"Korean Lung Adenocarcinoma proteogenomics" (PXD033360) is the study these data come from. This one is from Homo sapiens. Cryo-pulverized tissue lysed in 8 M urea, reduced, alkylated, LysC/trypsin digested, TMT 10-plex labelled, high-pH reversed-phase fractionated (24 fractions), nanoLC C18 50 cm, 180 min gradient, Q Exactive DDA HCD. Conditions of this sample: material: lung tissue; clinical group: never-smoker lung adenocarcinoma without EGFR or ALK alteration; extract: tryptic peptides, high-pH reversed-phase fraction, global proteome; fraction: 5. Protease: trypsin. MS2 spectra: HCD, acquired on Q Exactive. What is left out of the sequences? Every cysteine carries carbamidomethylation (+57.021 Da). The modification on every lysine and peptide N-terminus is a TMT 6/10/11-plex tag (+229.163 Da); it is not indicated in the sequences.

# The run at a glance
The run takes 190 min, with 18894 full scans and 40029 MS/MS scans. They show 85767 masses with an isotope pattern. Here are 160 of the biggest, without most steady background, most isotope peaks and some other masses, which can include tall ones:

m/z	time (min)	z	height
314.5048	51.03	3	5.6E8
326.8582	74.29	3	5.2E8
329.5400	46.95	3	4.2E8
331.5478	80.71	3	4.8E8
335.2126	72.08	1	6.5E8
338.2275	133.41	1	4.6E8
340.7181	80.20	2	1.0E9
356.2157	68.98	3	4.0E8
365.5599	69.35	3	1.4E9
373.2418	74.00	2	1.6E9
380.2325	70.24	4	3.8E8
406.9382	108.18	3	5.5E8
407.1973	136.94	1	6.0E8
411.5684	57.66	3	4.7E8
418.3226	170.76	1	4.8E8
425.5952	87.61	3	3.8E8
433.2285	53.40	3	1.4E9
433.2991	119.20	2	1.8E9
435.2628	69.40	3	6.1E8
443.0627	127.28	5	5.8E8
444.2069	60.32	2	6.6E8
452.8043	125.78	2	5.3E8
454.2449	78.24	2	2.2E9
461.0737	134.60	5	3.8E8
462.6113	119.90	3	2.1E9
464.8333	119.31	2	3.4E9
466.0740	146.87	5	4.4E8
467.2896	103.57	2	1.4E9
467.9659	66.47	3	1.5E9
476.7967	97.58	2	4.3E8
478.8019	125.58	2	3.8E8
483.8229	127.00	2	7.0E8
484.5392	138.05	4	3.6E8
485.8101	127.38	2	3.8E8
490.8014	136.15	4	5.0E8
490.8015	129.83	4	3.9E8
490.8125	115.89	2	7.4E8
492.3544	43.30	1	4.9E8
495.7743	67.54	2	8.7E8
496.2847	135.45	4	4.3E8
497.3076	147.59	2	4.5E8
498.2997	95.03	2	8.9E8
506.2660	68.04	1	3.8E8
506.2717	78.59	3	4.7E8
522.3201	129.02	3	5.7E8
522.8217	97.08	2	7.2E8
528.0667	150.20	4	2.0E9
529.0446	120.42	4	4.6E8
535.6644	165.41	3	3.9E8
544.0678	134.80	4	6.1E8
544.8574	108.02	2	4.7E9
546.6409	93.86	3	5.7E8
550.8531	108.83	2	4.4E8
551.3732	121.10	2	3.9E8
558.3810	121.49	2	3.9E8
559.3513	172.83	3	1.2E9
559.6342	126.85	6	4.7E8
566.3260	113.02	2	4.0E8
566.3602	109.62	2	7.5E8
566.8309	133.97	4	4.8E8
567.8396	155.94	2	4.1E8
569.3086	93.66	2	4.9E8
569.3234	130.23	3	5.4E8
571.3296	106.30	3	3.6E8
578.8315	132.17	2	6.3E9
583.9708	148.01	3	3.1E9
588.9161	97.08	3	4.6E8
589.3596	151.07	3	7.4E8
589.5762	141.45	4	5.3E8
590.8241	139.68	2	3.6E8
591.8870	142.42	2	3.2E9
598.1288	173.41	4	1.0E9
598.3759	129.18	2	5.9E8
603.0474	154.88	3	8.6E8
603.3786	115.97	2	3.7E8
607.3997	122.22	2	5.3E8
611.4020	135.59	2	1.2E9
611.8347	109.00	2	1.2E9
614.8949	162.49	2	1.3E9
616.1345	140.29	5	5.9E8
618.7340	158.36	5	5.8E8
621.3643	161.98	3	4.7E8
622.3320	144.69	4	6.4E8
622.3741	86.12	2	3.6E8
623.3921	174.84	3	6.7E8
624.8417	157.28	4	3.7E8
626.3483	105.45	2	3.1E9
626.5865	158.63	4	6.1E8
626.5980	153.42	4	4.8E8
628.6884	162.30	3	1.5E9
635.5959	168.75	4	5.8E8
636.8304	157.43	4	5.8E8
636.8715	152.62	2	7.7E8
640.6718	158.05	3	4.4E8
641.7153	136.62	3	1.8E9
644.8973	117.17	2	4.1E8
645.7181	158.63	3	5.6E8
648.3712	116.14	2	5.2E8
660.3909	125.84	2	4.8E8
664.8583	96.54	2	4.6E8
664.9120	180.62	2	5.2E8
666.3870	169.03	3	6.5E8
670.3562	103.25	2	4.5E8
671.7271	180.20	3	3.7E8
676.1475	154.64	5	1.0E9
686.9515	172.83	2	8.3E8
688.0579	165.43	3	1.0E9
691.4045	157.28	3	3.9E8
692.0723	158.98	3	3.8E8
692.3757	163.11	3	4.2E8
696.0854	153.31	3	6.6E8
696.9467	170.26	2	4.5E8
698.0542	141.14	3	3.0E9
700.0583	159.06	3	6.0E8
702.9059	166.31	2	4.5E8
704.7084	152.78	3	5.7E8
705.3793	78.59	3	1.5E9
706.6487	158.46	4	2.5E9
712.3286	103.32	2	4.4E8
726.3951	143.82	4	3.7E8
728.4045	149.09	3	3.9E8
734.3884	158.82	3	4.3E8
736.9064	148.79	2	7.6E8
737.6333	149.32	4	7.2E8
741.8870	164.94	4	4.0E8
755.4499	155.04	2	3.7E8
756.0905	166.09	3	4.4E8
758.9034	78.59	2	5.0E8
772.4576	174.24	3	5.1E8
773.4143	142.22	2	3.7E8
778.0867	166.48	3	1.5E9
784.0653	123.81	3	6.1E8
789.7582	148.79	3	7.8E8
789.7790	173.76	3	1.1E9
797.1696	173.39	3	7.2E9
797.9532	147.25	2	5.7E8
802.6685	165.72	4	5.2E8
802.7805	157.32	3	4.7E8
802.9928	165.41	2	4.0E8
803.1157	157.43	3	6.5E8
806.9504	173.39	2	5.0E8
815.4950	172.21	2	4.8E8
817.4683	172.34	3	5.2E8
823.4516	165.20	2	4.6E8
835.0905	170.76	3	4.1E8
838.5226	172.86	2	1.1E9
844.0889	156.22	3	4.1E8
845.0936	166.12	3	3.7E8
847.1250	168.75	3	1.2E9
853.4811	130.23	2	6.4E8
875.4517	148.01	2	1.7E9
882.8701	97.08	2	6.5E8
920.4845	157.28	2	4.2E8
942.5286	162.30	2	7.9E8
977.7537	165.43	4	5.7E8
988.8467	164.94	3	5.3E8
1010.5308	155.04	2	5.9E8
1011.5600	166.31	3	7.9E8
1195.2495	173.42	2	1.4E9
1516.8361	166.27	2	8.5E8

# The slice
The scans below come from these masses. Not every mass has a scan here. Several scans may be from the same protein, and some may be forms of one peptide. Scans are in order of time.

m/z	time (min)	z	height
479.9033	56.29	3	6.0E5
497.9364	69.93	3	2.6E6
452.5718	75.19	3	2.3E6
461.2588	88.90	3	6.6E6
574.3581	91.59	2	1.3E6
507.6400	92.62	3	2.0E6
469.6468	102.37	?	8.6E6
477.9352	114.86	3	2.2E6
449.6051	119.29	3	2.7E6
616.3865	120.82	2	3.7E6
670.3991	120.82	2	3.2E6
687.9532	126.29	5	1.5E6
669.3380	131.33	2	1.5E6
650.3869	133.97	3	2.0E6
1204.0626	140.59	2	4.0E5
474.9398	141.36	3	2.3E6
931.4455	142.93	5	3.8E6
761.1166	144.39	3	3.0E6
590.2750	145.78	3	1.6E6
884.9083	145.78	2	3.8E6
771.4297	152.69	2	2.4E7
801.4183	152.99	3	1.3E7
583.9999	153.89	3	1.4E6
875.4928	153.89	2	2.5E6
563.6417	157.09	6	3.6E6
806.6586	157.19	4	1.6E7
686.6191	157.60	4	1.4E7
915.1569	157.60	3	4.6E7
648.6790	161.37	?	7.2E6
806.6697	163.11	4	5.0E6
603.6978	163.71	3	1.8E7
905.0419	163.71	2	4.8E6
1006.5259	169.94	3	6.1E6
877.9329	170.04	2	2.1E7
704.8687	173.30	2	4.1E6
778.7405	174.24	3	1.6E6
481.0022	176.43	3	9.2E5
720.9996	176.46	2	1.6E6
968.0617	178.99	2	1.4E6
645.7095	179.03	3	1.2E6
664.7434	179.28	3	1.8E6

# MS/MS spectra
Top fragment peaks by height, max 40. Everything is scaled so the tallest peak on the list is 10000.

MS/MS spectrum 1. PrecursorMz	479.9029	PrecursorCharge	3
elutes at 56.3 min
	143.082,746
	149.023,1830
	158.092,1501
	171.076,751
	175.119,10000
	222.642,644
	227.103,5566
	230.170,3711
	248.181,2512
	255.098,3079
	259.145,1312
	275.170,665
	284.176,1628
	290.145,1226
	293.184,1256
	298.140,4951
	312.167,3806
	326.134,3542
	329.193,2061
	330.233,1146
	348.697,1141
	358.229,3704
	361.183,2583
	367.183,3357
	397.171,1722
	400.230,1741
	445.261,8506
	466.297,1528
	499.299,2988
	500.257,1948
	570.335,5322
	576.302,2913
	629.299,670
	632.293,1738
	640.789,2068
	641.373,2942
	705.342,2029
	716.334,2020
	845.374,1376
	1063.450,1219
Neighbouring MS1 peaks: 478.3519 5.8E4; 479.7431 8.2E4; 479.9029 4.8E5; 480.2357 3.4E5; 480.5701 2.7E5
Possible identities:
  QSMESERADR 99%
Explained peaks:
m/z 158.09: y1-NH3
m/z 175.12: y1
m/z 230.17: whole tag
m/z 259.15: y4++
m/z 290.15: y2
m/z 330.23: a1
m/z 358.23: b1
m/z 361.18: y3
m/z 367.18: y6++
m/z 445.26: b2
m/z 500.26: y4-NH3
m/z 576.30: b3
m/z 629.30: y5-NH3
m/z 632.29: b9++
m/z 705.34: b4
m/z 716.33: y6-NH3
m/z 845.37: y7-NH3
m/z 1063.45: y9-NH3

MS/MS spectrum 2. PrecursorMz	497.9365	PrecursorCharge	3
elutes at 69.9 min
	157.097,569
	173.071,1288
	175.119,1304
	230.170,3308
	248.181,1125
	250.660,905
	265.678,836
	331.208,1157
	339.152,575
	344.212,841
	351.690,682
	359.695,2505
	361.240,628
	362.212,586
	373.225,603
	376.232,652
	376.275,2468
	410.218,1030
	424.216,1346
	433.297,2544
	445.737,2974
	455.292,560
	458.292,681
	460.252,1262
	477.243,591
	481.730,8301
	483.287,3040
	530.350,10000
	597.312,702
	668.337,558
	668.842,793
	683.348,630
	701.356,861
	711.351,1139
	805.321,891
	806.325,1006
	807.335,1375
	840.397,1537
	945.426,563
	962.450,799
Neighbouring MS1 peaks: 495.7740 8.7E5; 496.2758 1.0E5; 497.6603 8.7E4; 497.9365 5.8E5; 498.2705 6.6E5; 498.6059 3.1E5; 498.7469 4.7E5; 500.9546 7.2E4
Possible identities:
  NRW[Dioxidation]EDPGK 90%
Explained peaks:
m/z 230.17: whole tag
m/z 250.66: b2++
m/z 265.68: y3++
m/z 344.21: b1
m/z 359.70: b3++
m/z 376.28: y1
m/z 424.22: b4++
m/z 433.30: y2
m/z 481.73: b5++
m/z 483.29: b2-NH3
m/z 530.35: y3
m/z 701.36: b3-NH3
m/z 945.43: b5-NH3
m/z 962.45: b5

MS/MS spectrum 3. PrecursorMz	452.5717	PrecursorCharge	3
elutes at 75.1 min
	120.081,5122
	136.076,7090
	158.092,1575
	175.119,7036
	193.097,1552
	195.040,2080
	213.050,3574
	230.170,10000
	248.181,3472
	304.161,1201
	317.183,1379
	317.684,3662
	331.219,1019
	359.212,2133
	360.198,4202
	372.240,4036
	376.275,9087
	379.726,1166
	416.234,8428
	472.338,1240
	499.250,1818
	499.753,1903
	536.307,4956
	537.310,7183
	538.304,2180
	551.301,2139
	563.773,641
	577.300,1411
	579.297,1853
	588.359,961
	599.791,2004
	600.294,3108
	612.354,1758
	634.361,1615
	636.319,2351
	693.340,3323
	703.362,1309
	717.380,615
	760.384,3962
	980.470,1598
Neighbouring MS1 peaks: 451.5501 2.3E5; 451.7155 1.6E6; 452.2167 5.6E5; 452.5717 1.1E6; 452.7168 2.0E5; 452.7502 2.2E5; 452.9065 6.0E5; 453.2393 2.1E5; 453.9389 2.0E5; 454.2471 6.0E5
Possible identities:
  EGYGGFRGQR 99%
Explained peaks:
m/z 120.08: imm(F)
m/z 136.08: imm(Y)
m/z 158.09: y1-NH3
m/z 175.12: y1
m/z 230.17: whole tag
m/z 331.22: a1
m/z 359.21: b1
m/z 360.20: y3
m/z 416.23: b2
m/z 499.25: y9++
m/z 499.75: y9++ M+1
m/z 551.30: a3
m/z 579.30: b3
m/z 636.32: b4
m/z 693.34: b5
m/z 703.36: y6-NH3
m/z 760.38: y7-NH3
m/z 980.47: y9-NH3

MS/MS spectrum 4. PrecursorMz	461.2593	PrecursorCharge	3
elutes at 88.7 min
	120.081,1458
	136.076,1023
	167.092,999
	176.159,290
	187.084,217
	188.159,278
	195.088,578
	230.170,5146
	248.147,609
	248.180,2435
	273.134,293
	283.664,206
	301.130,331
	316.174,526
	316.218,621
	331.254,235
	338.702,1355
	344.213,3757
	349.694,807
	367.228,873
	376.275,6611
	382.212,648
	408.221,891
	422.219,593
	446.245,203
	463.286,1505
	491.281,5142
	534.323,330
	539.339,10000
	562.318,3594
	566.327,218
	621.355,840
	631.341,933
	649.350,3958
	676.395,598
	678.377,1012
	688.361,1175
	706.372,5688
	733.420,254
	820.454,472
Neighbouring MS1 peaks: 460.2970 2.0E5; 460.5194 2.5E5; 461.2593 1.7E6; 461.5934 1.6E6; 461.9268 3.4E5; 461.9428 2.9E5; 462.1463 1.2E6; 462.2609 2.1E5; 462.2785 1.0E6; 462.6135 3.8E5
Possible identities:
  NFASGHYK 99%
Explained peaks:
m/z 120.08: imm(F)
m/z 136.08: imm(Y)
m/z 167.09: int GH-CO
m/z 195.09: int GH
m/z 230.17: whole tag
m/z 273.13: int HY-CO
m/z 301.13: int HY
m/z 316.22: a1
m/z 338.70: y3++
m/z 344.21: b1
m/z 376.28: y1
m/z 422.22: b6++
m/z 446.25: y6++
m/z 463.29: a2
m/z 491.28: b2
m/z 534.32: a3
m/z 539.34: y2
m/z 562.32: b3
m/z 621.36: a4
m/z 631.34: b4-H2O
m/z 649.35: b4
m/z 676.40: y3
m/z 678.38: a5
m/z 688.36: b5-H2O
m/z 706.37: b5
m/z 733.42: y4
m/z 820.45: y5

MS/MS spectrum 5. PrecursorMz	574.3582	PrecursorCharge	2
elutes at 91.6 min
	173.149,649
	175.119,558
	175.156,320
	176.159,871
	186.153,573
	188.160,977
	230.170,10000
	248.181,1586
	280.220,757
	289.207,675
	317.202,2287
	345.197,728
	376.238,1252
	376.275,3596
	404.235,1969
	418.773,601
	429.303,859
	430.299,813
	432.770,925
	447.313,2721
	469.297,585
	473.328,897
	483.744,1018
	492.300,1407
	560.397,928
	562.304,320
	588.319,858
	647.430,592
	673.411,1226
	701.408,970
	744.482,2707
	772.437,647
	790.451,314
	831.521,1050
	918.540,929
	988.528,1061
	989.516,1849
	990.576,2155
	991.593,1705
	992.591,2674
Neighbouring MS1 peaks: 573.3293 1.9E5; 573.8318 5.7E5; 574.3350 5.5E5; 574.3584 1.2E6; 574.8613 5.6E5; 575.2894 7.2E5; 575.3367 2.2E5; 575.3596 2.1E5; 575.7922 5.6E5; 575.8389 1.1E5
Possible identities:
  SSPSLAK 99%
Explained peaks:
m/z 230.17: whole tag
m/z 289.21: a1
m/z 317.20: b1
m/z 376.24: a2
m/z 376.28: y1
m/z 404.24: b2
m/z 429.30: y2-H2O
m/z 447.31: y2
m/z 560.40: y3
m/z 588.32: b4
m/z 647.43: y4
m/z 673.41: a5
m/z 701.41: b5
m/z 744.48: y5
m/z 772.44: b6
m/z 831.52: y6

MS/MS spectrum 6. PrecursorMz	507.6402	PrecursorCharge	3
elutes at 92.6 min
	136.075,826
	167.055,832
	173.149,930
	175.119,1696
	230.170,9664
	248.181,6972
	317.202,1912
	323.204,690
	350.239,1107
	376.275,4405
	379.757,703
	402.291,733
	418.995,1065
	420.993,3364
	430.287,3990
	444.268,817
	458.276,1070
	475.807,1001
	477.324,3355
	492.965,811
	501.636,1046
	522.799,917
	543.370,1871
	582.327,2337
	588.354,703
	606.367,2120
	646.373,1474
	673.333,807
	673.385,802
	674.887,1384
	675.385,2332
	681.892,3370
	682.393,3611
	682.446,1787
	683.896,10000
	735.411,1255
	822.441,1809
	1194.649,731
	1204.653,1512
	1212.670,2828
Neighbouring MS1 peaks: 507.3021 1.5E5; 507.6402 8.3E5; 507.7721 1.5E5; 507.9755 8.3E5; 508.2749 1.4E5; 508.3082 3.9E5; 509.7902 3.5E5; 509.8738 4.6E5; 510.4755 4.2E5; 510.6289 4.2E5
Possible identities:
  SLLRSEETK 99%
Explained peaks:
m/z 230.17: whole tag
m/z 317.20: b1
m/z 350.24: b4++
m/z 376.28: y1
m/z 402.29: a2
m/z 430.29: b2
m/z 458.28: b6++
m/z 477.32: y2
m/z 501.64: precursor-H2O+++
m/z 522.80: b7++
m/z 543.37: b3
m/z 588.35: y3-H2O
m/z 606.37: y3
m/z 682.45: b4-NH3
m/z 735.41: y4
m/z 822.44: y5

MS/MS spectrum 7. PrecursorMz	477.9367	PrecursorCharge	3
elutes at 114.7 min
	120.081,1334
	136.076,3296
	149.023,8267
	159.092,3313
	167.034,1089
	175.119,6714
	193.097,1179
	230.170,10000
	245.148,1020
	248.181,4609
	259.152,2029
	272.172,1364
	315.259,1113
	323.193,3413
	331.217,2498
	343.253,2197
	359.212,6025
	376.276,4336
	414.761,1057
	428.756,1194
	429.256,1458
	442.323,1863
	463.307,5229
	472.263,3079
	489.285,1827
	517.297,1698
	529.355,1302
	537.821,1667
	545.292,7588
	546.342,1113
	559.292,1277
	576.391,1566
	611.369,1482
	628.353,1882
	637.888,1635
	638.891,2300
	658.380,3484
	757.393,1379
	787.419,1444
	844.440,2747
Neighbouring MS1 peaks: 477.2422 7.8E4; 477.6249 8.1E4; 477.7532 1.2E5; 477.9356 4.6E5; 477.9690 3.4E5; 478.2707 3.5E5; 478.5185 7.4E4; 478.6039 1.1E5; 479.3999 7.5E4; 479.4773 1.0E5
Possible identities:
  EWIEGVTGRR 99%
Explained peaks:
m/z 159.09: imm(W)
m/z 175.12: y1
m/z 230.17: whole tag
m/z 245.15: y4++
m/z 323.19: y6++
m/z 331.22: y2
m/z 359.21: b1
m/z 472.26: precursor-NH3+++
m/z 489.29: y4
m/z 517.30: a2
m/z 545.29: b2
m/z 628.35: y6-NH3
m/z 658.38: b3
m/z 757.39: y7-NH3
m/z 787.42: b4
m/z 844.44: b5

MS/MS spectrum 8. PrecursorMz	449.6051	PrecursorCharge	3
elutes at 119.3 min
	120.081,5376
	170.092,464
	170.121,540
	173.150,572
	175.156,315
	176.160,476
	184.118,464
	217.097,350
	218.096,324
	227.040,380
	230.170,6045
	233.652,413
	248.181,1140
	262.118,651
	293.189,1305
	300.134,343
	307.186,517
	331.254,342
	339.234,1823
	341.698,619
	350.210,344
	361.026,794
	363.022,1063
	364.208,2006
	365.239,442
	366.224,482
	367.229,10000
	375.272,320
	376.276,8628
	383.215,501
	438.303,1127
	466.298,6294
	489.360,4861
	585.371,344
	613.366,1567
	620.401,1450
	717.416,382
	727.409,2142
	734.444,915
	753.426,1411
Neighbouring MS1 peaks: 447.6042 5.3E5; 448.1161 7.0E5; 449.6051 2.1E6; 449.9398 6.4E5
Possible identities:
  HVFNMLK 99%
Explained peaks:
m/z 120.08: imm(F)
m/z 184.12: b1++
m/z 230.17: whole tag
m/z 233.65: b2++
m/z 262.12: int FN
m/z 307.19: b3++
m/z 339.23: a1
m/z 364.21: b4++
m/z 367.23: b1
m/z 376.28: y1
m/z 438.30: a2
m/z 466.30: b2
m/z 489.36: y2
m/z 585.37: a3
m/z 613.37: b3
m/z 620.40: y3
m/z 717.42: y4-NH3
m/z 727.41: b4
m/z 734.44: y4

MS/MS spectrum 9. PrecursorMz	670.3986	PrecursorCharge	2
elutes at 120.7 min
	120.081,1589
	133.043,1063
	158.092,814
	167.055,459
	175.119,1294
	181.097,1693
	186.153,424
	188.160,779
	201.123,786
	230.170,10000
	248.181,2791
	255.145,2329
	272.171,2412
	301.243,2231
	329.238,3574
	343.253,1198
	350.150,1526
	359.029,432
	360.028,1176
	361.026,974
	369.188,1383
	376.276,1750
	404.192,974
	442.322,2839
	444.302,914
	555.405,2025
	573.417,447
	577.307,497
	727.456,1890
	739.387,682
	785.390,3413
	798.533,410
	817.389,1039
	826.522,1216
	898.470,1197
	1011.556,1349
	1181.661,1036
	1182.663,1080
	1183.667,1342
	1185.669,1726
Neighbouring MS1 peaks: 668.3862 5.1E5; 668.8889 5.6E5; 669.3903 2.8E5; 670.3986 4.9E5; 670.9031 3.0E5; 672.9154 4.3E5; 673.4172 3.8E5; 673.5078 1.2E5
Possible identities:
  VLLDGVQNPR 99%
Explained peaks:
m/z 158.09: y1-NH3
m/z 175.12: y1
m/z 230.17: whole tag
m/z 255.15: y2-NH3
m/z 272.17: y2
m/z 301.24: a1
m/z 329.24: b1
m/z 369.19: y3-NH3
m/z 442.32: b2
m/z 555.41: b3
m/z 727.46: b5
m/z 785.39: y7
m/z 798.53: a6
m/z 826.52: b6
m/z 898.47: y8
m/z 1011.56: y9

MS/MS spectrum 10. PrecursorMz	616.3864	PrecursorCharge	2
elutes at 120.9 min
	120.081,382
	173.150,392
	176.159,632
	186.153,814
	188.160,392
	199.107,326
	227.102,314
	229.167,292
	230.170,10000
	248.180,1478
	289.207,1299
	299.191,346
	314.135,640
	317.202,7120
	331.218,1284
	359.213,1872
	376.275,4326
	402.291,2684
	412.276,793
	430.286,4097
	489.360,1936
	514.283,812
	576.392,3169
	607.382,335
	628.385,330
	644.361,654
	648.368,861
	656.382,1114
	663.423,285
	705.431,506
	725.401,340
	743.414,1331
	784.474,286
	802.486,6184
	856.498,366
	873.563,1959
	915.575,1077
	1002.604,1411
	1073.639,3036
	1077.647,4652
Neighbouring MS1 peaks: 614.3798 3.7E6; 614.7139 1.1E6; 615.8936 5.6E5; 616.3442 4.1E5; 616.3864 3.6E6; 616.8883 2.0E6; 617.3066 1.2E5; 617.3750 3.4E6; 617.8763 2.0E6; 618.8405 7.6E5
Possible identities:
  SLPESLK 85%
Explained peaks:
m/z 199.11: int PE-CO
m/z 227.10: int PE
m/z 230.17: whole tag
m/z 289.21: a1
m/z 314.14: int PES
m/z 317.20: b1
m/z 376.28: y1
m/z 402.29: a2
m/z 412.28: b2-H2O
m/z 430.29: b2
m/z 489.36: y2
m/z 576.39: y3
m/z 607.38: precursor-H2O++
m/z 628.39: a4
m/z 656.38: b4
m/z 705.43: y4
m/z 725.40: b5-H2O
m/z 743.41: b5
m/z 784.47: y5-H2O
m/z 802.49: y5
m/z 856.50: b6
m/z 915.58: y6

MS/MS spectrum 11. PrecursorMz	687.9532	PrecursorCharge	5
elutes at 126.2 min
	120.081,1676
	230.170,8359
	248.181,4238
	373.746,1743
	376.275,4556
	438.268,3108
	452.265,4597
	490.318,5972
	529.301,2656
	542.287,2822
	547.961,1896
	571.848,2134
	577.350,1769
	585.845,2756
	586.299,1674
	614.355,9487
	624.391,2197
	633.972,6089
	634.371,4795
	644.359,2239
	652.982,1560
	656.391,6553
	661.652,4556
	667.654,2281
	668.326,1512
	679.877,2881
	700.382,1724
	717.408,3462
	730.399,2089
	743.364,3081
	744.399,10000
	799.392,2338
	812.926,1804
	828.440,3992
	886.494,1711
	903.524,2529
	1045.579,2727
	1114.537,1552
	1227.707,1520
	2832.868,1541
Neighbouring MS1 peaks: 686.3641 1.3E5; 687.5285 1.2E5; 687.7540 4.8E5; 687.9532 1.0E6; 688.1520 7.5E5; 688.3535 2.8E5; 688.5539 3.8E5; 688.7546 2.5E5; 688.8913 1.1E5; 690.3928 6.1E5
Possible identities:
  RQIFEPGLGMEHCDTLNVSLQM[Oxidation]GSNK 99%
Explained peaks:
m/z 120.08: imm(F)
m/z 230.17: whole tag
m/z 376.28: y1
m/z 452.27: b5++
m/z 490.32: y2
m/z 529.30: b7++
m/z 542.29: b12+++
m/z 577.35: y3
m/z 585.85: b8++
m/z 614.36: b9++
m/z 633.97: b14+++
m/z 634.37: y4
m/z 667.65: b15+++
m/z 679.88: b10++
m/z 717.41: y5-CH4SO
m/z 743.36: b17+++
m/z 744.40: b11++
m/z 812.93: b12++
m/z 886.49: b5-NH3
m/z 903.52: b5
m/z 1045.58: y8-CH4SO
m/z 1114.54: b17++
m/z 1227.71: b9

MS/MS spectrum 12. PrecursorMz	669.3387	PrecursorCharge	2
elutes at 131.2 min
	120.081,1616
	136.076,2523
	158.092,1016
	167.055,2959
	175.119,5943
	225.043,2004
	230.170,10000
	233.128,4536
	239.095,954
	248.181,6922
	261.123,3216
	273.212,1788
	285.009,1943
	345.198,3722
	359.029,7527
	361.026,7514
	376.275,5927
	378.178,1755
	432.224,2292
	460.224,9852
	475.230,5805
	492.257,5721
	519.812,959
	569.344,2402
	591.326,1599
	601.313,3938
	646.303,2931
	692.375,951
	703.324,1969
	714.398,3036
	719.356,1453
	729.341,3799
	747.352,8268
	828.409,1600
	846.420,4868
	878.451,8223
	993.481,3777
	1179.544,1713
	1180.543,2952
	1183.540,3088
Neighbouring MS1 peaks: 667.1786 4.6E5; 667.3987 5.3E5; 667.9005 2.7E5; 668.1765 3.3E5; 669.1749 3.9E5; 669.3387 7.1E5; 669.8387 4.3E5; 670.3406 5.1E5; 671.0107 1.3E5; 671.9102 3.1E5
Possible identities:
  DDWTVPYGR 99%
Explained peaks:
m/z 136.08: imm(Y)
m/z 158.09: y1-NH3
m/z 175.12: y1
m/z 230.17: whole tag
m/z 233.13: int PY-CO
m/z 261.12: int PY
m/z 345.20: b1
m/z 378.18: y3-NH3
m/z 460.22: b2
m/z 475.23: y4-NH3
m/z 492.26: y4
m/z 591.33: y5
m/z 646.30: b3
m/z 692.38: y6
m/z 719.36: a4
m/z 729.34: b4-H2O
m/z 747.35: b4
m/z 828.41: b5-H2O
m/z 846.42: b5
m/z 878.45: y7
m/z 993.48: y8

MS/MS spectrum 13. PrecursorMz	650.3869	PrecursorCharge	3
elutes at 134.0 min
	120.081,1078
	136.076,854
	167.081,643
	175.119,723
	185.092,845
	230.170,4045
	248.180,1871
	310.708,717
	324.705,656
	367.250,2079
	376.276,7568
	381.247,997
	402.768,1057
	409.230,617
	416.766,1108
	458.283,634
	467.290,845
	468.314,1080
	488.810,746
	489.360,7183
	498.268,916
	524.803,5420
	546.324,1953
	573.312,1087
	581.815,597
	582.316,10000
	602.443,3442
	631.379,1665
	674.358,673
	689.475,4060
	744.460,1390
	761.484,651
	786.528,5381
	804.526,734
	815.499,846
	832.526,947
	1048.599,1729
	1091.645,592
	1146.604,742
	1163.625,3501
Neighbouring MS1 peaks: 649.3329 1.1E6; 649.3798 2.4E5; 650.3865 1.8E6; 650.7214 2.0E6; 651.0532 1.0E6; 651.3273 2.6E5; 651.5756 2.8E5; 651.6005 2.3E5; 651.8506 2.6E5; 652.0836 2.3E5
Possible identities:
  RVYLATDDPSLLK 99%
Explained peaks:
m/z 136.08: imm(Y)
m/z 167.08: int PS-H2O
m/z 185.09: int PS
m/z 230.17: whole tag
m/z 324.71: b3++
m/z 376.28: y1
m/z 381.25: b4++
m/z 416.77: b5++
m/z 458.28: b6-H2O++
m/z 467.29: b6++
m/z 468.31: b2-NH3
m/z 489.36: y2
m/z 524.80: b7++
m/z 573.31: b8-H2O++
m/z 582.32: b8++
m/z 602.44: y3
m/z 631.38: b3-NH3
m/z 674.36: b10++
m/z 689.48: y4
m/z 744.46: b4-NH3
m/z 761.48: b4
m/z 786.53: y5
m/z 804.53: a5
m/z 815.50: b5-NH3
m/z 832.53: b5
m/z 1048.60: b7
m/z 1146.60: b8-NH3
m/z 1163.63: b8

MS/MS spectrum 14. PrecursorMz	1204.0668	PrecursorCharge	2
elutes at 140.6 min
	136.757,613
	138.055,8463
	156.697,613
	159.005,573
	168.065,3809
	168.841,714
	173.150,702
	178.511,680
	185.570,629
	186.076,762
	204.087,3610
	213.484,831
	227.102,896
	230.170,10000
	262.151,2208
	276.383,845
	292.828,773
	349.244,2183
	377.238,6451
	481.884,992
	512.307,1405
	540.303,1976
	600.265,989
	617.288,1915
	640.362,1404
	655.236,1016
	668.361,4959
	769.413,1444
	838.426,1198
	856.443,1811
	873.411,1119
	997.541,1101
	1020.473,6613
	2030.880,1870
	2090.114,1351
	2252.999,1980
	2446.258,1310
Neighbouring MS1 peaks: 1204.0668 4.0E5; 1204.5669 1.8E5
Possible identities:
  FYQTSVESTDFANAPEESR 99%
Explained peaks:
m/z 227.10: int PE
m/z 230.17: whole tag
m/z 262.15: y2
m/z 349.24: a1
m/z 377.24: b1
m/z 512.31: a2
m/z 540.30: b2
m/z 600.27: y5-NH3
m/z 617.29: y5
m/z 640.36: a3
m/z 668.36: b3
m/z 769.41: b4
m/z 838.43: b5-H2O
m/z 856.44: b5
m/z 873.41: y8
m/z 1020.47: y9
m/z 2030.88: y18

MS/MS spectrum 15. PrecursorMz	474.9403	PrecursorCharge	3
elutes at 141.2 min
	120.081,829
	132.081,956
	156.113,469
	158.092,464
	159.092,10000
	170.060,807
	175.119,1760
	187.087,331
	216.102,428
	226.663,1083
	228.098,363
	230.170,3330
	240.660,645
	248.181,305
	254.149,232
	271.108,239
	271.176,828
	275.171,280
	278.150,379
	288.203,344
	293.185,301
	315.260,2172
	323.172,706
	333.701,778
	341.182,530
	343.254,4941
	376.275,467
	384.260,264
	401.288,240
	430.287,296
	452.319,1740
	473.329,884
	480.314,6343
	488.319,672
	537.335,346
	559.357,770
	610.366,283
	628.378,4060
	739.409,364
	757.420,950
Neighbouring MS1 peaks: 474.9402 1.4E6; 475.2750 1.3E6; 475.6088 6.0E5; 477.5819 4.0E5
Possible identities:
  IHWES[Dehydrated]ASLLR 90%
Explained peaks:
m/z 158.09: y1-NH3
m/z 159.09: imm(W)
m/z 175.12: y1
m/z 228.10: int S[Dehydrated]AS
m/z 230.17: whole tag
m/z 240.66: b2++
m/z 271.18: y2-NH3
m/z 288.20: y2
m/z 315.26: a1
m/z 333.70: b3++
m/z 341.18: int S[Dehydrated]ASL
m/z 343.25: b1
m/z 384.26: y3-NH3
m/z 401.29: y3
m/z 452.32: a2
m/z 480.31: b2
m/z 488.32: y4
m/z 559.36: y5
m/z 610.37: y6-H2O
m/z 628.38: y6
m/z 739.41: y7-H2O
m/z 757.42: y7

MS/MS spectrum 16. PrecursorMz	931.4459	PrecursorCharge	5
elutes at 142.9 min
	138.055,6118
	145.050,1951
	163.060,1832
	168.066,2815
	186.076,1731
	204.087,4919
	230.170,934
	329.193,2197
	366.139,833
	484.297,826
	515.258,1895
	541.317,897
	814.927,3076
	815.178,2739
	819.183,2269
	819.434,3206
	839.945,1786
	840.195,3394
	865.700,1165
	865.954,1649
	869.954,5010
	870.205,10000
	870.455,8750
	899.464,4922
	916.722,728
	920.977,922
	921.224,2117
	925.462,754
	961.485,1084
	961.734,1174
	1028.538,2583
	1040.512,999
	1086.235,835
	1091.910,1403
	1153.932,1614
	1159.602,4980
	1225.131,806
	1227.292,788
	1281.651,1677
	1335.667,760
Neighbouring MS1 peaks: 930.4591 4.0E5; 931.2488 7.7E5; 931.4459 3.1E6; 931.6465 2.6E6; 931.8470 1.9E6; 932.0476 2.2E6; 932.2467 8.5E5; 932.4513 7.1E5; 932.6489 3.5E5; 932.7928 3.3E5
Possible identities:
  KWGHN[Glycan:HexNAc2Hex6]ITEFQQRFDGILTEGEGPR at M+1 90%
Explained peaks:
m/z 138.06: HexNAc fragment oxonium
m/z 168.07: HexNAc-2H2O oxonium
m/z 186.08: HexNAc-H2O oxonium
m/z 204.09: HexNAc oxonium
m/z 230.17: whole tag
m/z 329.19: y3
m/z 366.14: HexHexNAc oxonium
m/z 484.30: b4++
m/z 515.26: y5
m/z 541.32: b5++
m/z 819.18: Y0++++
m/z 819.43: Y0++++ M+1
m/z 869.95: Y1++++
m/z 870.21: Y1++++ M+1
m/z 870.46: Y1++++ M+2
m/z 925.46: y16++
m/z 1028.54: y10
m/z 1040.51: y18++
m/z 1091.91: Y0+++
m/z 1159.60: Y1+++
m/z 1227.29: Y2+++

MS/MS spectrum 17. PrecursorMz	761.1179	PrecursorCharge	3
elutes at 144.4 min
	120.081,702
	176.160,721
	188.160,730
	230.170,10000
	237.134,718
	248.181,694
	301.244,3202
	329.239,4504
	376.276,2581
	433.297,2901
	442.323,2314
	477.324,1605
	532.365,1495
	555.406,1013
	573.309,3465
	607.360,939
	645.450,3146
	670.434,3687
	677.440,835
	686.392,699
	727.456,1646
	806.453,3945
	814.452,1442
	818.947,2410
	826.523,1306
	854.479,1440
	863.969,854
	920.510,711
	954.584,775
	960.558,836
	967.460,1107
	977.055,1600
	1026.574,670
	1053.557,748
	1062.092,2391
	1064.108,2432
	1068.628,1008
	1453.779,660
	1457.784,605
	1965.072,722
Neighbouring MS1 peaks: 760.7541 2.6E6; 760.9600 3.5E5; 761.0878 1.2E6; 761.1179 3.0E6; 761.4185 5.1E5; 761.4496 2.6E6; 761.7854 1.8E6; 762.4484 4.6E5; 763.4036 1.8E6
Compared with scan 9, the neutral mass is about 941.55 Da heavier. Recurring here: scan 9's b1, b2, b3, b5 and b6.
Possible identities:
  VLLDGVQNPRAEDLVGK 90%
Explained peaks:
m/z 230.17: whole tag
m/z 301.24: a1
m/z 329.24: b1
m/z 376.28: y1
m/z 433.30: y2
m/z 442.32: b2
m/z 532.37: y3
m/z 555.41: b3
m/z 607.36: y9++
m/z 645.45: y4
m/z 670.43: b4
m/z 727.46: b5
m/z 806.45: y13++
m/z 818.95: b13++
m/z 826.52: b6
m/z 863.97: y14++
m/z 920.51: y15++
m/z 954.58: b7
m/z 960.56: y7
m/z 977.06: y16++
m/z 1068.63: b8
Apparently also in the isolation window: VEDLQFRVEEESITK, charge 3, m/z 760.75; its peaks: y2 477.32, b3 573.31, y4 677.44, b4 686.39, b5 814.45

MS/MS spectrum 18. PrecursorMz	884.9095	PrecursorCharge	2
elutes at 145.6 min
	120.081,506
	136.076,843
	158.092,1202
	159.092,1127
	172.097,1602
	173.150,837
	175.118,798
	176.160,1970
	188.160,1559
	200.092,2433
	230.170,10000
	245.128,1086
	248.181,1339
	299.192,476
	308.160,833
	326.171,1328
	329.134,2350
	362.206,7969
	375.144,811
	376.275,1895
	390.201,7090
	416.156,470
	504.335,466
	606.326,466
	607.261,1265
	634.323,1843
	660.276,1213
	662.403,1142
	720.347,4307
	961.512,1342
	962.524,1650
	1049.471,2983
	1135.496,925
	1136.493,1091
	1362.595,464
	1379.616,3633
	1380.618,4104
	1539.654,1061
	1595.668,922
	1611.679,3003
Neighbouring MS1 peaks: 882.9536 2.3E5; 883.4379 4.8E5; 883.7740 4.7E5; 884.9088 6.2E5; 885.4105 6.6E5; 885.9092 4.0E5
Possible identities:
  CPFWNDISQCGR 85%
Explained peaks:
m/z 120.08: imm(F)
m/z 158.09: y1-NH3
m/z 159.09: imm(W)
m/z 175.12: y1
m/z 230.17: whole tag
m/z 245.13: int PF
m/z 362.21: a1
m/z 375.14: y3-NH3
m/z 390.20: b1
m/z 416.16: int WND
m/z 606.33: a3
m/z 607.26: y5
m/z 634.32: b3
m/z 660.28: int PFWND
m/z 720.35: y6
m/z 1049.47: b6
m/z 1135.50: y9
m/z 1136.49: y9 M+1
m/z 1362.60: y11-NH3
m/z 1379.62: y11
m/z 1380.62: y11 M+1

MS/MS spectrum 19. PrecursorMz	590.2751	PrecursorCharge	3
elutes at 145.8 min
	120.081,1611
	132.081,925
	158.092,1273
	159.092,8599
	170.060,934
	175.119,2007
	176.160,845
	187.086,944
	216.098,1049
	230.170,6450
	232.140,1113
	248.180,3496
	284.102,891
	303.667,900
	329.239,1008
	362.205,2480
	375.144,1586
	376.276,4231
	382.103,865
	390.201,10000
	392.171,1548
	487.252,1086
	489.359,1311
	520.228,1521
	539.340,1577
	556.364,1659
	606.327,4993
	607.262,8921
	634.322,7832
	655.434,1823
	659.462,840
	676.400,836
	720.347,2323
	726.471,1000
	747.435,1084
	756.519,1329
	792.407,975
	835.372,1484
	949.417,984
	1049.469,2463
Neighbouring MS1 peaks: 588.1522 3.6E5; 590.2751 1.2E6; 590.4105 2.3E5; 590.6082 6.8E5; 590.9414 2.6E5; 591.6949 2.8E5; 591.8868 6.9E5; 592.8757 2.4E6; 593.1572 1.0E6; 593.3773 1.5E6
The same neutral mass as scan 18, in a different charge state and at about the same time. Recurring here: scan 18's b1, b3, b6, y1, y5 and y6.
Possible identities:
  CPFWNDISQCGR 99%
Explained peaks:
m/z 120.08: imm(F)
m/z 158.09: y1-NH3
m/z 159.09: imm(W)
m/z 175.12: y1
m/z 216.10: int SQ
m/z 230.17: whole tag
m/z 232.14: y2
m/z 362.21: a1
m/z 375.14: y3-NH3
m/z 390.20: b1
m/z 392.17: y3
m/z 487.25: b2
m/z 520.23: y4
m/z 606.33: a3
m/z 607.26: y5
m/z 634.32: b3
m/z 720.35: y6
m/z 835.37: y7
m/z 949.42: y8
m/z 1049.47: b6

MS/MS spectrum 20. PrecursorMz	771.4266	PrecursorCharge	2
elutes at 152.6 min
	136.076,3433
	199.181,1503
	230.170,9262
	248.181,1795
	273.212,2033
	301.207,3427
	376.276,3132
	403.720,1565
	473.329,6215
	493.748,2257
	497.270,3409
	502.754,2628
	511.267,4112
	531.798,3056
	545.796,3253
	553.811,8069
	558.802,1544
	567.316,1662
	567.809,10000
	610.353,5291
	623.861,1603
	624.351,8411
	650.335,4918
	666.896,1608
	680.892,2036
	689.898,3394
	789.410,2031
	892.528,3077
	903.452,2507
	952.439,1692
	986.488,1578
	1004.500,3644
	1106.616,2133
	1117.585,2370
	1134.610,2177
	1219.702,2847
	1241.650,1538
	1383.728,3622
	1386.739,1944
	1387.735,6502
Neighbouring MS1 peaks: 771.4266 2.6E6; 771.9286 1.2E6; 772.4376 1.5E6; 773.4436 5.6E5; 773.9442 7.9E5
Possible identities:
  AFSDRNTLIIY 99%
Explained peaks:
m/z 136.08: imm(Y)
m/z 230.17: whole tag
m/z 273.21: a1
m/z 301.21: b1
m/z 403.72: b5++
m/z 502.75: b7-NH3++
m/z 511.27: b7++
m/z 558.80: b8-H2O++
m/z 567.81: b8++
m/z 624.35: b9++
m/z 650.34: b4
m/z 680.89: b10++
m/z 789.41: b5-NH3
m/z 892.53: y7
m/z 903.45: b6-NH3
m/z 1004.50: b7-NH3
m/z 1106.62: a8
m/z 1117.59: b8-NH3
m/z 1134.61: b8
m/z 1241.65: y10

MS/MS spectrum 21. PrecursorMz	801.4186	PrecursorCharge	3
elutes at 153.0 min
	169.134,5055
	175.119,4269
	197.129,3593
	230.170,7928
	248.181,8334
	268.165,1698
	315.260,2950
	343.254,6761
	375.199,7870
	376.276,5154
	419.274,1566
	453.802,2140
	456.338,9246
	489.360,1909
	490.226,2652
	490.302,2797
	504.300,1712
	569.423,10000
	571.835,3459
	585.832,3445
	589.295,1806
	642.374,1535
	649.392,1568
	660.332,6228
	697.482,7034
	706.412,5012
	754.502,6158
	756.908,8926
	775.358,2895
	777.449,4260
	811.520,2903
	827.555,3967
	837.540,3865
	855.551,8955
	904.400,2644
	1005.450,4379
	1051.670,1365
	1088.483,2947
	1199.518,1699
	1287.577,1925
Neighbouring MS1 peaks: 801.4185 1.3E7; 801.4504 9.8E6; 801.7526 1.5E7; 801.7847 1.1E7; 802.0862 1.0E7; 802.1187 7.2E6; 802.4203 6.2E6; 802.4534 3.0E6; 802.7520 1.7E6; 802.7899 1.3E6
Possible identities:
  ILLQGTPVAQM[Oxidation]TEDAVDAER 99%
Explained peaks:
m/z 169.13: int PV-CO
m/z 175.12: y1
m/z 197.13: int PV
m/z 230.17: whole tag
m/z 268.17: int PVA
m/z 315.26: a1
m/z 343.25: b1
m/z 375.20: y3
m/z 456.34: b2
m/z 490.23: y4
m/z 569.42: b3
m/z 589.30: y5
m/z 660.33: y6
m/z 697.48: b4
m/z 754.50: b5
m/z 775.36: y7
m/z 827.56: a6
m/z 837.54: b6-H2O
m/z 855.55: b6
m/z 904.40: y8
m/z 1005.45: y9
m/z 1051.67: b8
m/z 1088.48: y10-CH4SO
m/z 1287.58: y12-CH4SO

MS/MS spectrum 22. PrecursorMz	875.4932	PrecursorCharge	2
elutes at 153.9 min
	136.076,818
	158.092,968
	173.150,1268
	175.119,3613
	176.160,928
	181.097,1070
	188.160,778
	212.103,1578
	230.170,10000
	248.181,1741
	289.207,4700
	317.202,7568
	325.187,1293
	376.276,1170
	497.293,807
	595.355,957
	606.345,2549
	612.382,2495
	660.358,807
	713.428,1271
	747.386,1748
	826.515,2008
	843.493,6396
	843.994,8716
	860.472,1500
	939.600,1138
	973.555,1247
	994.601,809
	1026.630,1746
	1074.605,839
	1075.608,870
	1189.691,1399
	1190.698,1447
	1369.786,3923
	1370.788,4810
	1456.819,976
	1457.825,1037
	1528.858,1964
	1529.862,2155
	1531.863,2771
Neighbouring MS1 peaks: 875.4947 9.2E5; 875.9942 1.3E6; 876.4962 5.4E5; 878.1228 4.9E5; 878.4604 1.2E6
Possible identities:
  SPM[Oxidation]YSIITPNILR 95%
Explained peaks:
m/z 136.08: imm(Y)
m/z 158.09: y1-NH3
m/z 175.12: y1
m/z 230.17: whole tag
m/z 289.21: a1
m/z 317.20: b1
m/z 325.19: int PNI
m/z 497.29: b3-CH4SO
m/z 595.36: y10++
m/z 612.38: y5
m/z 660.36: y11-NH3++
m/z 713.43: y6
m/z 747.39: b5-CH4SO
m/z 826.52: y7
m/z 843.49: precursor-CH4SO++
m/z 843.99: precursor-CH4SO++ M+1
m/z 860.47: b6-CH4SO
m/z 939.60: y8
m/z 973.56: b7-CH4SO
m/z 1026.63: y9
m/z 1074.61: b8-CH4SO
m/z 1075.61: b8-CH4SO M+1
m/z 1189.69: y10
m/z 1190.70: y10 M+1
m/z 1369.79: y12-CH4SO
m/z 1370.79: y12-CH4SO M+1

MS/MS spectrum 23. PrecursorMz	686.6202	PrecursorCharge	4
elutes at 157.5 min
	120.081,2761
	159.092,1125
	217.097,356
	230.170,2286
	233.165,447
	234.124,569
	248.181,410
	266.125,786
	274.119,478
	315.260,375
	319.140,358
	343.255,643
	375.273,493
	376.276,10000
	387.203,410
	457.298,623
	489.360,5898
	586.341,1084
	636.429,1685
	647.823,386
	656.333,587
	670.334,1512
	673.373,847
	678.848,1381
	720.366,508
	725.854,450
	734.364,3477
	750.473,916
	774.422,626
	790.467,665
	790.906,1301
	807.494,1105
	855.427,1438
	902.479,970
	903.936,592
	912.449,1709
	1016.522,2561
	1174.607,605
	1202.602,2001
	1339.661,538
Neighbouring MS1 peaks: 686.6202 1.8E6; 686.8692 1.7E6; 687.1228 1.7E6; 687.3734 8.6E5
Possible identities:
  INESTQNWHQLENIGNFIK 99%
Explained peaks:
m/z 120.08: imm(F)
m/z 159.09: imm(W)
m/z 230.17: whole tag
m/z 266.13: int HQ
m/z 315.26: a1
m/z 319.14: int GNF
m/z 343.26: b1
m/z 376.28: y1
m/z 457.30: b2
m/z 489.36: y2
m/z 586.34: b3
m/z 636.43: y3
m/z 670.33: b9++
m/z 673.37: b4
m/z 725.85: b10-NH3++
m/z 734.36: b10++
m/z 750.47: y4
m/z 774.42: b5
m/z 790.47: y5-NH3
m/z 790.91: b11++
m/z 807.49: y5
m/z 855.43: b12++
m/z 902.48: b6
m/z 903.94: b13-NH3++
m/z 912.45: b13++
m/z 1016.52: b7
m/z 1174.61: a8
m/z 1202.60: b8
m/z 1339.66: b9

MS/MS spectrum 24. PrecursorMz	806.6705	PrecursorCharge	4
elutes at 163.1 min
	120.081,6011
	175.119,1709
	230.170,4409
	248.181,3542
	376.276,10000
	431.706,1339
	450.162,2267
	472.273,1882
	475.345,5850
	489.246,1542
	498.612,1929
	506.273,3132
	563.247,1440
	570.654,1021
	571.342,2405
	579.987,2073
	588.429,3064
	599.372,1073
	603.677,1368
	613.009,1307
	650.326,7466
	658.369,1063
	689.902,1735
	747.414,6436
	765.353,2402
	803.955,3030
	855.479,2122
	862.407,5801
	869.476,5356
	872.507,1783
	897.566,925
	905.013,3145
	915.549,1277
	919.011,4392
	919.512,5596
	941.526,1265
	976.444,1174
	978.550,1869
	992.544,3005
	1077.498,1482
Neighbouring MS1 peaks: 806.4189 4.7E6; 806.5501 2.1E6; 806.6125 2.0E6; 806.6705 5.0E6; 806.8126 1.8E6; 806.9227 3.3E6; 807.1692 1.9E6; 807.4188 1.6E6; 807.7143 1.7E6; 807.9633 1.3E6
Possible identities:
  YFKPGM[Oxidation]PFDLMVFVTNPDGSPAYR 50%
  YFKPGMPFDLM[Oxidation]VFVTNPDGSPAYR 40%
Explained peaks, taking the likeliest candidate:
m/z 120.08: imm(F)
m/z 175.12: y1
m/z 230.17: whole tag
m/z 431.71: y8++
m/z 489.25: y4-NH3
m/z 506.27: y4
m/z 650.33: y6
m/z 765.35: y7
m/z 862.41: y8
m/z 897.57: b3
m/z 976.44: y9
m/z 1077.50: y10

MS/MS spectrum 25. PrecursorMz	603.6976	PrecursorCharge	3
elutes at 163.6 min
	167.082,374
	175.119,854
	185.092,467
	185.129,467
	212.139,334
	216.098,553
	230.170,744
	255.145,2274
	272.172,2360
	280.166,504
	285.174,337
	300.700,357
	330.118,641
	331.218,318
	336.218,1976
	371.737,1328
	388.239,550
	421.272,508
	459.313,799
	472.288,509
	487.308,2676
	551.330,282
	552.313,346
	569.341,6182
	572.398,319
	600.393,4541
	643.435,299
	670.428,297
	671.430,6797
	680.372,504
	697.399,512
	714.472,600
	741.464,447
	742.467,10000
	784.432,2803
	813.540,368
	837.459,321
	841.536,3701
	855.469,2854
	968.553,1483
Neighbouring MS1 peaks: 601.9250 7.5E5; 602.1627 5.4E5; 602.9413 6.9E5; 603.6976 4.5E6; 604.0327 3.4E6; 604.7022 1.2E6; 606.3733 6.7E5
Possible identities:
  TGVLAAVLASQPSIPR 99%
Explained peaks:
m/z 167.08: int PS-H2O
m/z 175.12: y1
m/z 185.09: int PS
m/z 185.13: int LA
m/z 216.10: int SQ
m/z 230.17: whole tag
m/z 255.15: y2-NH3
m/z 272.17: y2
m/z 285.17: y5++
m/z 331.22: b1
m/z 388.24: b2
m/z 459.31: a3
m/z 472.29: y4
m/z 487.31: b3
m/z 551.33: y5-H2O
m/z 552.31: y5-NH3
m/z 569.34: y5
m/z 572.40: a4
m/z 600.39: b4
m/z 643.44: a5
m/z 671.43: b5
m/z 680.37: y6-NH3
m/z 697.40: y6
m/z 714.47: a6
m/z 742.47: b6
m/z 784.43: y7
m/z 813.54: a7
m/z 837.46: y8-H2O
m/z 841.54: b7
m/z 855.47: y8
m/z 968.55: y9

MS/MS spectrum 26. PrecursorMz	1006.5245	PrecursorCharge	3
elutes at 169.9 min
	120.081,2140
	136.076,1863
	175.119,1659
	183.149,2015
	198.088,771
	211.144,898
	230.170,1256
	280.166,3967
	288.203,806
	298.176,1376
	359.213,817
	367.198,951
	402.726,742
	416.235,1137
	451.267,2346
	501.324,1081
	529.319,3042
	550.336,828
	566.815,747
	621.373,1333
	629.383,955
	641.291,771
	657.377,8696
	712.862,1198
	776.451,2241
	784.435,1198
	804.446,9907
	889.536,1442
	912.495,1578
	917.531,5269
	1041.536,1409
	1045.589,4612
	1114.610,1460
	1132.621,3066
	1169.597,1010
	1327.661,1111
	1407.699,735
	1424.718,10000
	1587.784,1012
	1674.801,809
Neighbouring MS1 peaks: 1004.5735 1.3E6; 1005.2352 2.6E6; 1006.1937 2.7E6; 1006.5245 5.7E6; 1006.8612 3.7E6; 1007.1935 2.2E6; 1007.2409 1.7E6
Possible identities:
  EGLQFIQSPLSYPGTQEQYAVYLR at M+1 99%
Explained peaks:
m/z 120.08: imm(F)
m/z 136.08: imm(Y)
m/z 175.12: y1
m/z 183.15: int PL-CO
m/z 211.14: int PL
m/z 230.17: whole tag
m/z 280.17: int SPL-H2O
m/z 288.20: y2
m/z 298.18: int SPL
m/z 359.21: b1
m/z 416.24: b2
m/z 451.27: y3
m/z 501.32: a3
m/z 529.32: b3
m/z 550.34: y4
m/z 621.37: y5
m/z 629.38: a4
m/z 641.29: int PGTQEQ
m/z 657.38: b4
m/z 712.86: y12++
m/z 776.45: a5
m/z 784.44: y6
m/z 804.45: b5
m/z 889.54: a6
m/z 912.50: y7
m/z 917.53: b6
m/z 1041.54: y8
m/z 1045.59: b7
m/z 1114.61: b8-H2O
m/z 1132.62: b8
m/z 1169.60: y9
m/z 1327.66: y11
m/z 1407.70: y12-NH3
m/z 1424.72: y12
m/z 1587.78: y13
m/z 1674.80: y14

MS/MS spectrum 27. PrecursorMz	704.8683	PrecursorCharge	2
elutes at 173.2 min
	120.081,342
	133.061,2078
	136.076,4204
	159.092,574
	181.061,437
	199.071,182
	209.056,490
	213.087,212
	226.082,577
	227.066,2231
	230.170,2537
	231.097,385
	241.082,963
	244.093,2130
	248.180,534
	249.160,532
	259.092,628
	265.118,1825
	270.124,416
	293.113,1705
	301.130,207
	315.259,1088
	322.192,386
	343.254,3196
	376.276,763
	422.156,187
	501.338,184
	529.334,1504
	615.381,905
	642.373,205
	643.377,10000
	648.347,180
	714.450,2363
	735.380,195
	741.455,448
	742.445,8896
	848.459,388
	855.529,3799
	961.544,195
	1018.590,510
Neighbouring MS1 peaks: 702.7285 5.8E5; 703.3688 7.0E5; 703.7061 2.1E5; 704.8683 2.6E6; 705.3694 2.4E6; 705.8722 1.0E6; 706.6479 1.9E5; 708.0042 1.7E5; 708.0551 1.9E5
Possible identities:
  IWNVIYEEN 99%
Explained peaks:
m/z 133.06: y1
m/z 136.08: imm(Y)
m/z 159.09: imm(W)
m/z 230.17: whole tag
m/z 231.10: int EE-CO
m/z 241.08: int EE-H2O
m/z 244.09: y2-H2O
m/z 259.09: int EE
m/z 265.12: int YE-CO
m/z 293.11: int YE
m/z 301.13: int WN
m/z 315.26: a1
m/z 343.25: b1
m/z 422.16: int YEE
m/z 501.34: a2
m/z 529.33: b2
m/z 615.38: a3
m/z 643.38: b3
m/z 714.45: a4
m/z 742.45: b4
m/z 855.53: b5
m/z 1018.59: b6

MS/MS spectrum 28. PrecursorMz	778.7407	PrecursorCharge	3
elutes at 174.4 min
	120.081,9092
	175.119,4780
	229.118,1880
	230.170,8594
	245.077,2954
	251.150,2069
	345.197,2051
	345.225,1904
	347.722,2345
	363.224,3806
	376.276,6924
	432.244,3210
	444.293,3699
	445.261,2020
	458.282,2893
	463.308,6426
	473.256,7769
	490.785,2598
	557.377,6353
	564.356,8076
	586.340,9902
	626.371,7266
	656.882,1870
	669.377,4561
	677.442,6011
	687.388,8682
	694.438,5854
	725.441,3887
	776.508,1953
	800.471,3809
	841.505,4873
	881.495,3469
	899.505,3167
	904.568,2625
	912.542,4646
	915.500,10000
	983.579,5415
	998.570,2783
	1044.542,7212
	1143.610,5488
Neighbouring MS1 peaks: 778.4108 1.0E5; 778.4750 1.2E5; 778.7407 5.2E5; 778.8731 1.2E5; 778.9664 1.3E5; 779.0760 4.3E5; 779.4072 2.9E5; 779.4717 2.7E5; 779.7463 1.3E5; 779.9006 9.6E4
Possible identities:
  DGALTLDEFCAAFHLVVAR 99%
Explained peaks:
m/z 120.08: imm(F)
m/z 175.12: y1
m/z 229.12: int LD
m/z 230.17: whole tag
m/z 245.08: int DE
m/z 251.15: int HL
m/z 345.20: b1
m/z 345.23: y3
m/z 347.72: y6++
m/z 444.29: y4
m/z 445.26: a3
m/z 473.26: b3
m/z 557.38: y5
m/z 586.34: b4
m/z 669.38: b5-H2O
m/z 687.39: b5
m/z 694.44: y6
m/z 800.47: b6
m/z 841.51: y7
m/z 912.54: y8
m/z 915.50: b7
m/z 983.58: y9
m/z 1044.54: b8
m/z 1143.61: y10

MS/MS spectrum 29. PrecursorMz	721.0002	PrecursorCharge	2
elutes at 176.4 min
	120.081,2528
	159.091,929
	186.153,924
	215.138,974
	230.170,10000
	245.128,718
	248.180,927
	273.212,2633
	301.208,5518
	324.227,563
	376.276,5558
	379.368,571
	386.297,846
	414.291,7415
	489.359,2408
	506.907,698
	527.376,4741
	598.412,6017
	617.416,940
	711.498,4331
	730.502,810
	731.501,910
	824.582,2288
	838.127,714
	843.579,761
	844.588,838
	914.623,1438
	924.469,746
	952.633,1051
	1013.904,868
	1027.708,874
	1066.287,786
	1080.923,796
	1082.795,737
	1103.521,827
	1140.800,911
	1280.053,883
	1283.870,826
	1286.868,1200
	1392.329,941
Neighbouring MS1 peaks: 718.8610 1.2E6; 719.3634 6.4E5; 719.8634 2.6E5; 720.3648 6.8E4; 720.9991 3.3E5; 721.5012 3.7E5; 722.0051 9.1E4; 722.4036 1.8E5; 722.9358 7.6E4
Possible identities:
  ALLALLQLK 99%
Explained peaks:
m/z 230.17: whole tag
m/z 273.21: a1
m/z 301.21: b1
m/z 376.28: y1
m/z 386.30: a2
m/z 414.29: b2
m/z 489.36: y2
m/z 527.38: b3
m/z 598.41: b4
m/z 617.42: y3
m/z 711.50: b5
m/z 730.50: y4
m/z 824.58: b6
m/z 843.58: y5
m/z 914.62: y6
m/z 952.63: b7
m/z 1027.71: y7
m/z 1140.80: y8

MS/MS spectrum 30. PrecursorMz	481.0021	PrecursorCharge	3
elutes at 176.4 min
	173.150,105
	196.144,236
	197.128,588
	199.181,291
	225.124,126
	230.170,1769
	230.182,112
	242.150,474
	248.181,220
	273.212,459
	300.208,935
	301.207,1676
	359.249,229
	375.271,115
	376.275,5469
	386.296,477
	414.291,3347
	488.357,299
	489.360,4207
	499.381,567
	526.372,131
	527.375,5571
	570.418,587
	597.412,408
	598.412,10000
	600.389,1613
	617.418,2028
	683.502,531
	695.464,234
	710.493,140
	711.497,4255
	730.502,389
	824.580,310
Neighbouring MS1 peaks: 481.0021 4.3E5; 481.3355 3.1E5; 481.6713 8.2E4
Same neutral mass as scan 29, in a different charge state and at about the same time. Shared peaks include that scan's b3, b4, b5, b6, y1, y2, y3 and y4.
Possible identities:
  ALLALLQLK 99%
Explained peaks:
m/z 230.17: whole tag
m/z 242.15: int LQ
m/z 273.21: a1
m/z 301.21: b1
m/z 359.25: y1-NH3
m/z 376.28: y1
m/z 386.30: a2
m/z 414.29: b2
m/z 489.36: y2
m/z 499.38: a3
m/z 527.38: b3
m/z 570.42: a4
m/z 598.41: b4
m/z 600.39: y3-NH3
m/z 617.42: y3
m/z 683.50: a5
m/z 711.50: b5
m/z 730.50: y4
m/z 824.58: b6

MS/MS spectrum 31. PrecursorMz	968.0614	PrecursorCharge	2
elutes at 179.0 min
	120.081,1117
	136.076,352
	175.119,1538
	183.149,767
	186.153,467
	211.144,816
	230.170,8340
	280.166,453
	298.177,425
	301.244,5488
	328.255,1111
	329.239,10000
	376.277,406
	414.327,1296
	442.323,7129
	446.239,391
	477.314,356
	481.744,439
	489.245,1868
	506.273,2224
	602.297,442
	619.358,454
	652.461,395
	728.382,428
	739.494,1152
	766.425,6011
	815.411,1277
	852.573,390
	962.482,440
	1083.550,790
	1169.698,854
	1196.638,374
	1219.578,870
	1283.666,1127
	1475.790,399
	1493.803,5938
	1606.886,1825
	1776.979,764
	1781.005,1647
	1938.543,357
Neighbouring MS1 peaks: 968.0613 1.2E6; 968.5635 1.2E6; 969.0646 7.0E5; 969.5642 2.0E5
Possible identities:
  VLPLSITTDFIPSFR 99%
Explained peaks:
m/z 120.08: imm(F)
m/z 175.12: y1
m/z 183.15: int LP-CO
m/z 211.14: int LP
m/z 230.17: whole tag
m/z 280.17: int PLS-H2O
m/z 298.18: int PLS
m/z 301.24: a1
m/z 329.24: b1
m/z 414.33: a2
m/z 442.32: b2
m/z 489.25: y4-NH3
m/z 506.27: y4
m/z 619.36: y5
m/z 652.46: b4
m/z 739.49: b5
m/z 766.43: y6
m/z 852.57: b6
m/z 1083.55: y9
m/z 1169.70: b9
m/z 1196.64: y10
m/z 1283.67: y11
m/z 1475.79: y13-H2O
m/z 1493.80: y13
m/z 1606.89: y14

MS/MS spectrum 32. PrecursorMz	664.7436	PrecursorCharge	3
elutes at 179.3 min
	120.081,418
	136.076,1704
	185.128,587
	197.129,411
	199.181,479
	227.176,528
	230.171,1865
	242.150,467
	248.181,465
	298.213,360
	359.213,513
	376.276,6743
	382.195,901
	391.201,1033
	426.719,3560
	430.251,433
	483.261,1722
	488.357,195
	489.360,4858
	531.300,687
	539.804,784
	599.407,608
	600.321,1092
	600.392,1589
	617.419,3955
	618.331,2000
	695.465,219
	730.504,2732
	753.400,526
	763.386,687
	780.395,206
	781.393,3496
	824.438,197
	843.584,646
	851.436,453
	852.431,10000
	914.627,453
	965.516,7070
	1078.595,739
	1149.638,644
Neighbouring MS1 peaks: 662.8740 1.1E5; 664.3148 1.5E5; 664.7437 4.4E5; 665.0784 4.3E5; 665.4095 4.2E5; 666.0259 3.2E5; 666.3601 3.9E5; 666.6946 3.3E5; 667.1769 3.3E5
Relative to scan 29, the neutral mass is about 551.22 Da heavier. Shared peaks include that scan's y1, y2, y3, y4, y5 and y6. Shifted by that mass: that scan's b1 to 852.43 (b6 here), b2 to 965.52 (b7 here), b3 to 1078.60 (b8 here), b4 to 1149.64 (b9 here).
Possible identities:
  EATSYALLALLQLK 99%
Explained peaks:
m/z 136.08: imm(Y)
m/z 185.13: int AL
m/z 199.18: int LL-CO
m/z 227.18: int LL
m/z 230.17: whole tag
m/z 242.15: int LQ
m/z 298.21: int ALL
m/z 359.21: b1
m/z 376.28: y1
m/z 430.25: b2
m/z 489.36: y2
m/z 531.30: b3
m/z 599.41: y3-H2O
m/z 600.32: b4-H2O
m/z 600.39: y3-NH3
m/z 617.42: y3
m/z 618.33: b4
m/z 730.50: y4
m/z 753.40: a5
m/z 763.39: b5-H2O
m/z 781.39: b5
m/z 824.44: a6
m/z 843.58: y5
m/z 852.43: b6
m/z 914.63: y6
m/z 965.52: b7
m/z 1078.60: b8
m/z 1149.64: b9

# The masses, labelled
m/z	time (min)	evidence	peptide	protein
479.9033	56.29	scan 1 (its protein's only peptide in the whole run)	QSMESERADR	KCMF1 (rests on one peptide)
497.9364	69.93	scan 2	NRW[Dioxidation]EDPGK	C3
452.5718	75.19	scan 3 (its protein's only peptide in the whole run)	EGYGGFRGQR	DDX21 (rests on one peptide)
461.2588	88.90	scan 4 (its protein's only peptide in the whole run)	NFASGHYK	ANXA10 (rests on one peptide)
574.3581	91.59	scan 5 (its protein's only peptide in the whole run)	SSPSLAK	PHLDB2 (rests on one peptide)
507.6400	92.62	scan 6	SLLRSEETK	C3
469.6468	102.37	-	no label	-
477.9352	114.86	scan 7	EWIEGVTGRR	CNN1
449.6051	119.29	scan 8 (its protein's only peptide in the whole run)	HVFNMLK	APP (rests on one peptide)
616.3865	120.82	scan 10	SLPESLK	C3 (or a close relative)
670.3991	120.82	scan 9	VLLDGVQNPR	C3
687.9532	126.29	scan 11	RQIFEPGLGMEHCDTLNVSLQM[Oxidation]GSNK	CNN1
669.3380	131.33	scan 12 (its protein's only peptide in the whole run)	DDWTVPYGR	IL4I1 (rests on one peptide)
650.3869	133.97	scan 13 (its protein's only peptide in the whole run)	RVYLATDDPSLLK	FUT8 (rests on one peptide)
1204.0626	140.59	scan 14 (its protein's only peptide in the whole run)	FYQTSVESTDFANAPEESR	SERPINB4 (rests on one peptide)
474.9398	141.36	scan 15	IHWES[Dehydrated]ASLLR	C3
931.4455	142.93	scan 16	KWGHN[Glycan:HexNAc2Hex6]ITEFQQRFDGILTEGEGPR at M+1	ERO1A
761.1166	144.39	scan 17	VLLDGVQNPRAEDLVGK	C3
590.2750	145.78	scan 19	CPFWNDISQCGR	ERO1A
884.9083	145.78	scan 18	CPFWNDISQCGR	ERO1A
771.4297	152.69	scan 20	AFSDRNTLIIY	C3
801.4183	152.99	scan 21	ILLQGTPVAQM[Oxidation]TEDAVDAER	C3
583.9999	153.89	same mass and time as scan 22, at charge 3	SPM[Oxidation]YSIITPNILR	C3
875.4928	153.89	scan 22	SPM[Oxidation]YSIITPNILR	C3
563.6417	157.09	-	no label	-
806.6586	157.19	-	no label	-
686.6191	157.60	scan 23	INESTQNWHQLENIGNFIK	CNN1
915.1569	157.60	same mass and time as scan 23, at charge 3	INESTQNWHQLENIGNFIK	CNN1
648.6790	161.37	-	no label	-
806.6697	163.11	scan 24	YFKPGM[Oxidation]PFDLMVFVTNPDGSPAYR (site uncertain)	C3
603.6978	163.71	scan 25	TGVLAAVLASQPSIPR	REPS1
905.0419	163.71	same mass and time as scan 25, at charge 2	TGVLAAVLASQPSIPR	REPS1
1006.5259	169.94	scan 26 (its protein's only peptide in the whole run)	EGLQFIQSPLSYPGTQEQYAVYLR at M+1	ZC3H7A (rests on one peptide)
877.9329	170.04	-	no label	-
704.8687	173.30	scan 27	IWNVIYEEN	ERO1A
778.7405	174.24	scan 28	DGALTLDEFCAAFHLVVAR	REPS1
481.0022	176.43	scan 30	ALLALLQLK	C3
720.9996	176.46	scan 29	ALLALLQLK	C3
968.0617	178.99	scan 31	VLPLSITTDFIPSFR	C3
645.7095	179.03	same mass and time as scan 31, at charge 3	VLPLSITTDFIPSFR	C3
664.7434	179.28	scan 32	EATSYALLALLQLK	C3

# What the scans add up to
- Scans 2, 6, 9, 10, 15, 17, 20, 21, 22, 24, 29, 30, 31 and 32: 13 peptides of Complement C3 (C3, P01024). These scans cover residues 23-35, 283-289, 306-322, 363-386, 516-530, 980-999, 1218-1225, 1231-1244, 1311-1325 and 1437-1447 of its 1663 residues. 1 of the peptides could also come from a close relative.
- Scans 7, 11 and 23: 3 peptides of Calponin-1 (CNN1, P51911). These scans cover residues 36-45, 75-93 and 226-251 of its 297 residues.
- Scans 16, 18, 19 and 27: 3 peptides of ERO1-like protein alpha (ERO1A, Q96HE7). These scans cover residues 85-96, 199-207 and 276-299 of its 468 residues.
- Scans 25 and 28: 2 peptides of RalBP1-associated Eps domain-containing protein 1 (REPS1, Q96D71). These scans cover residues 335-353 and 724-739 of its 796 residues.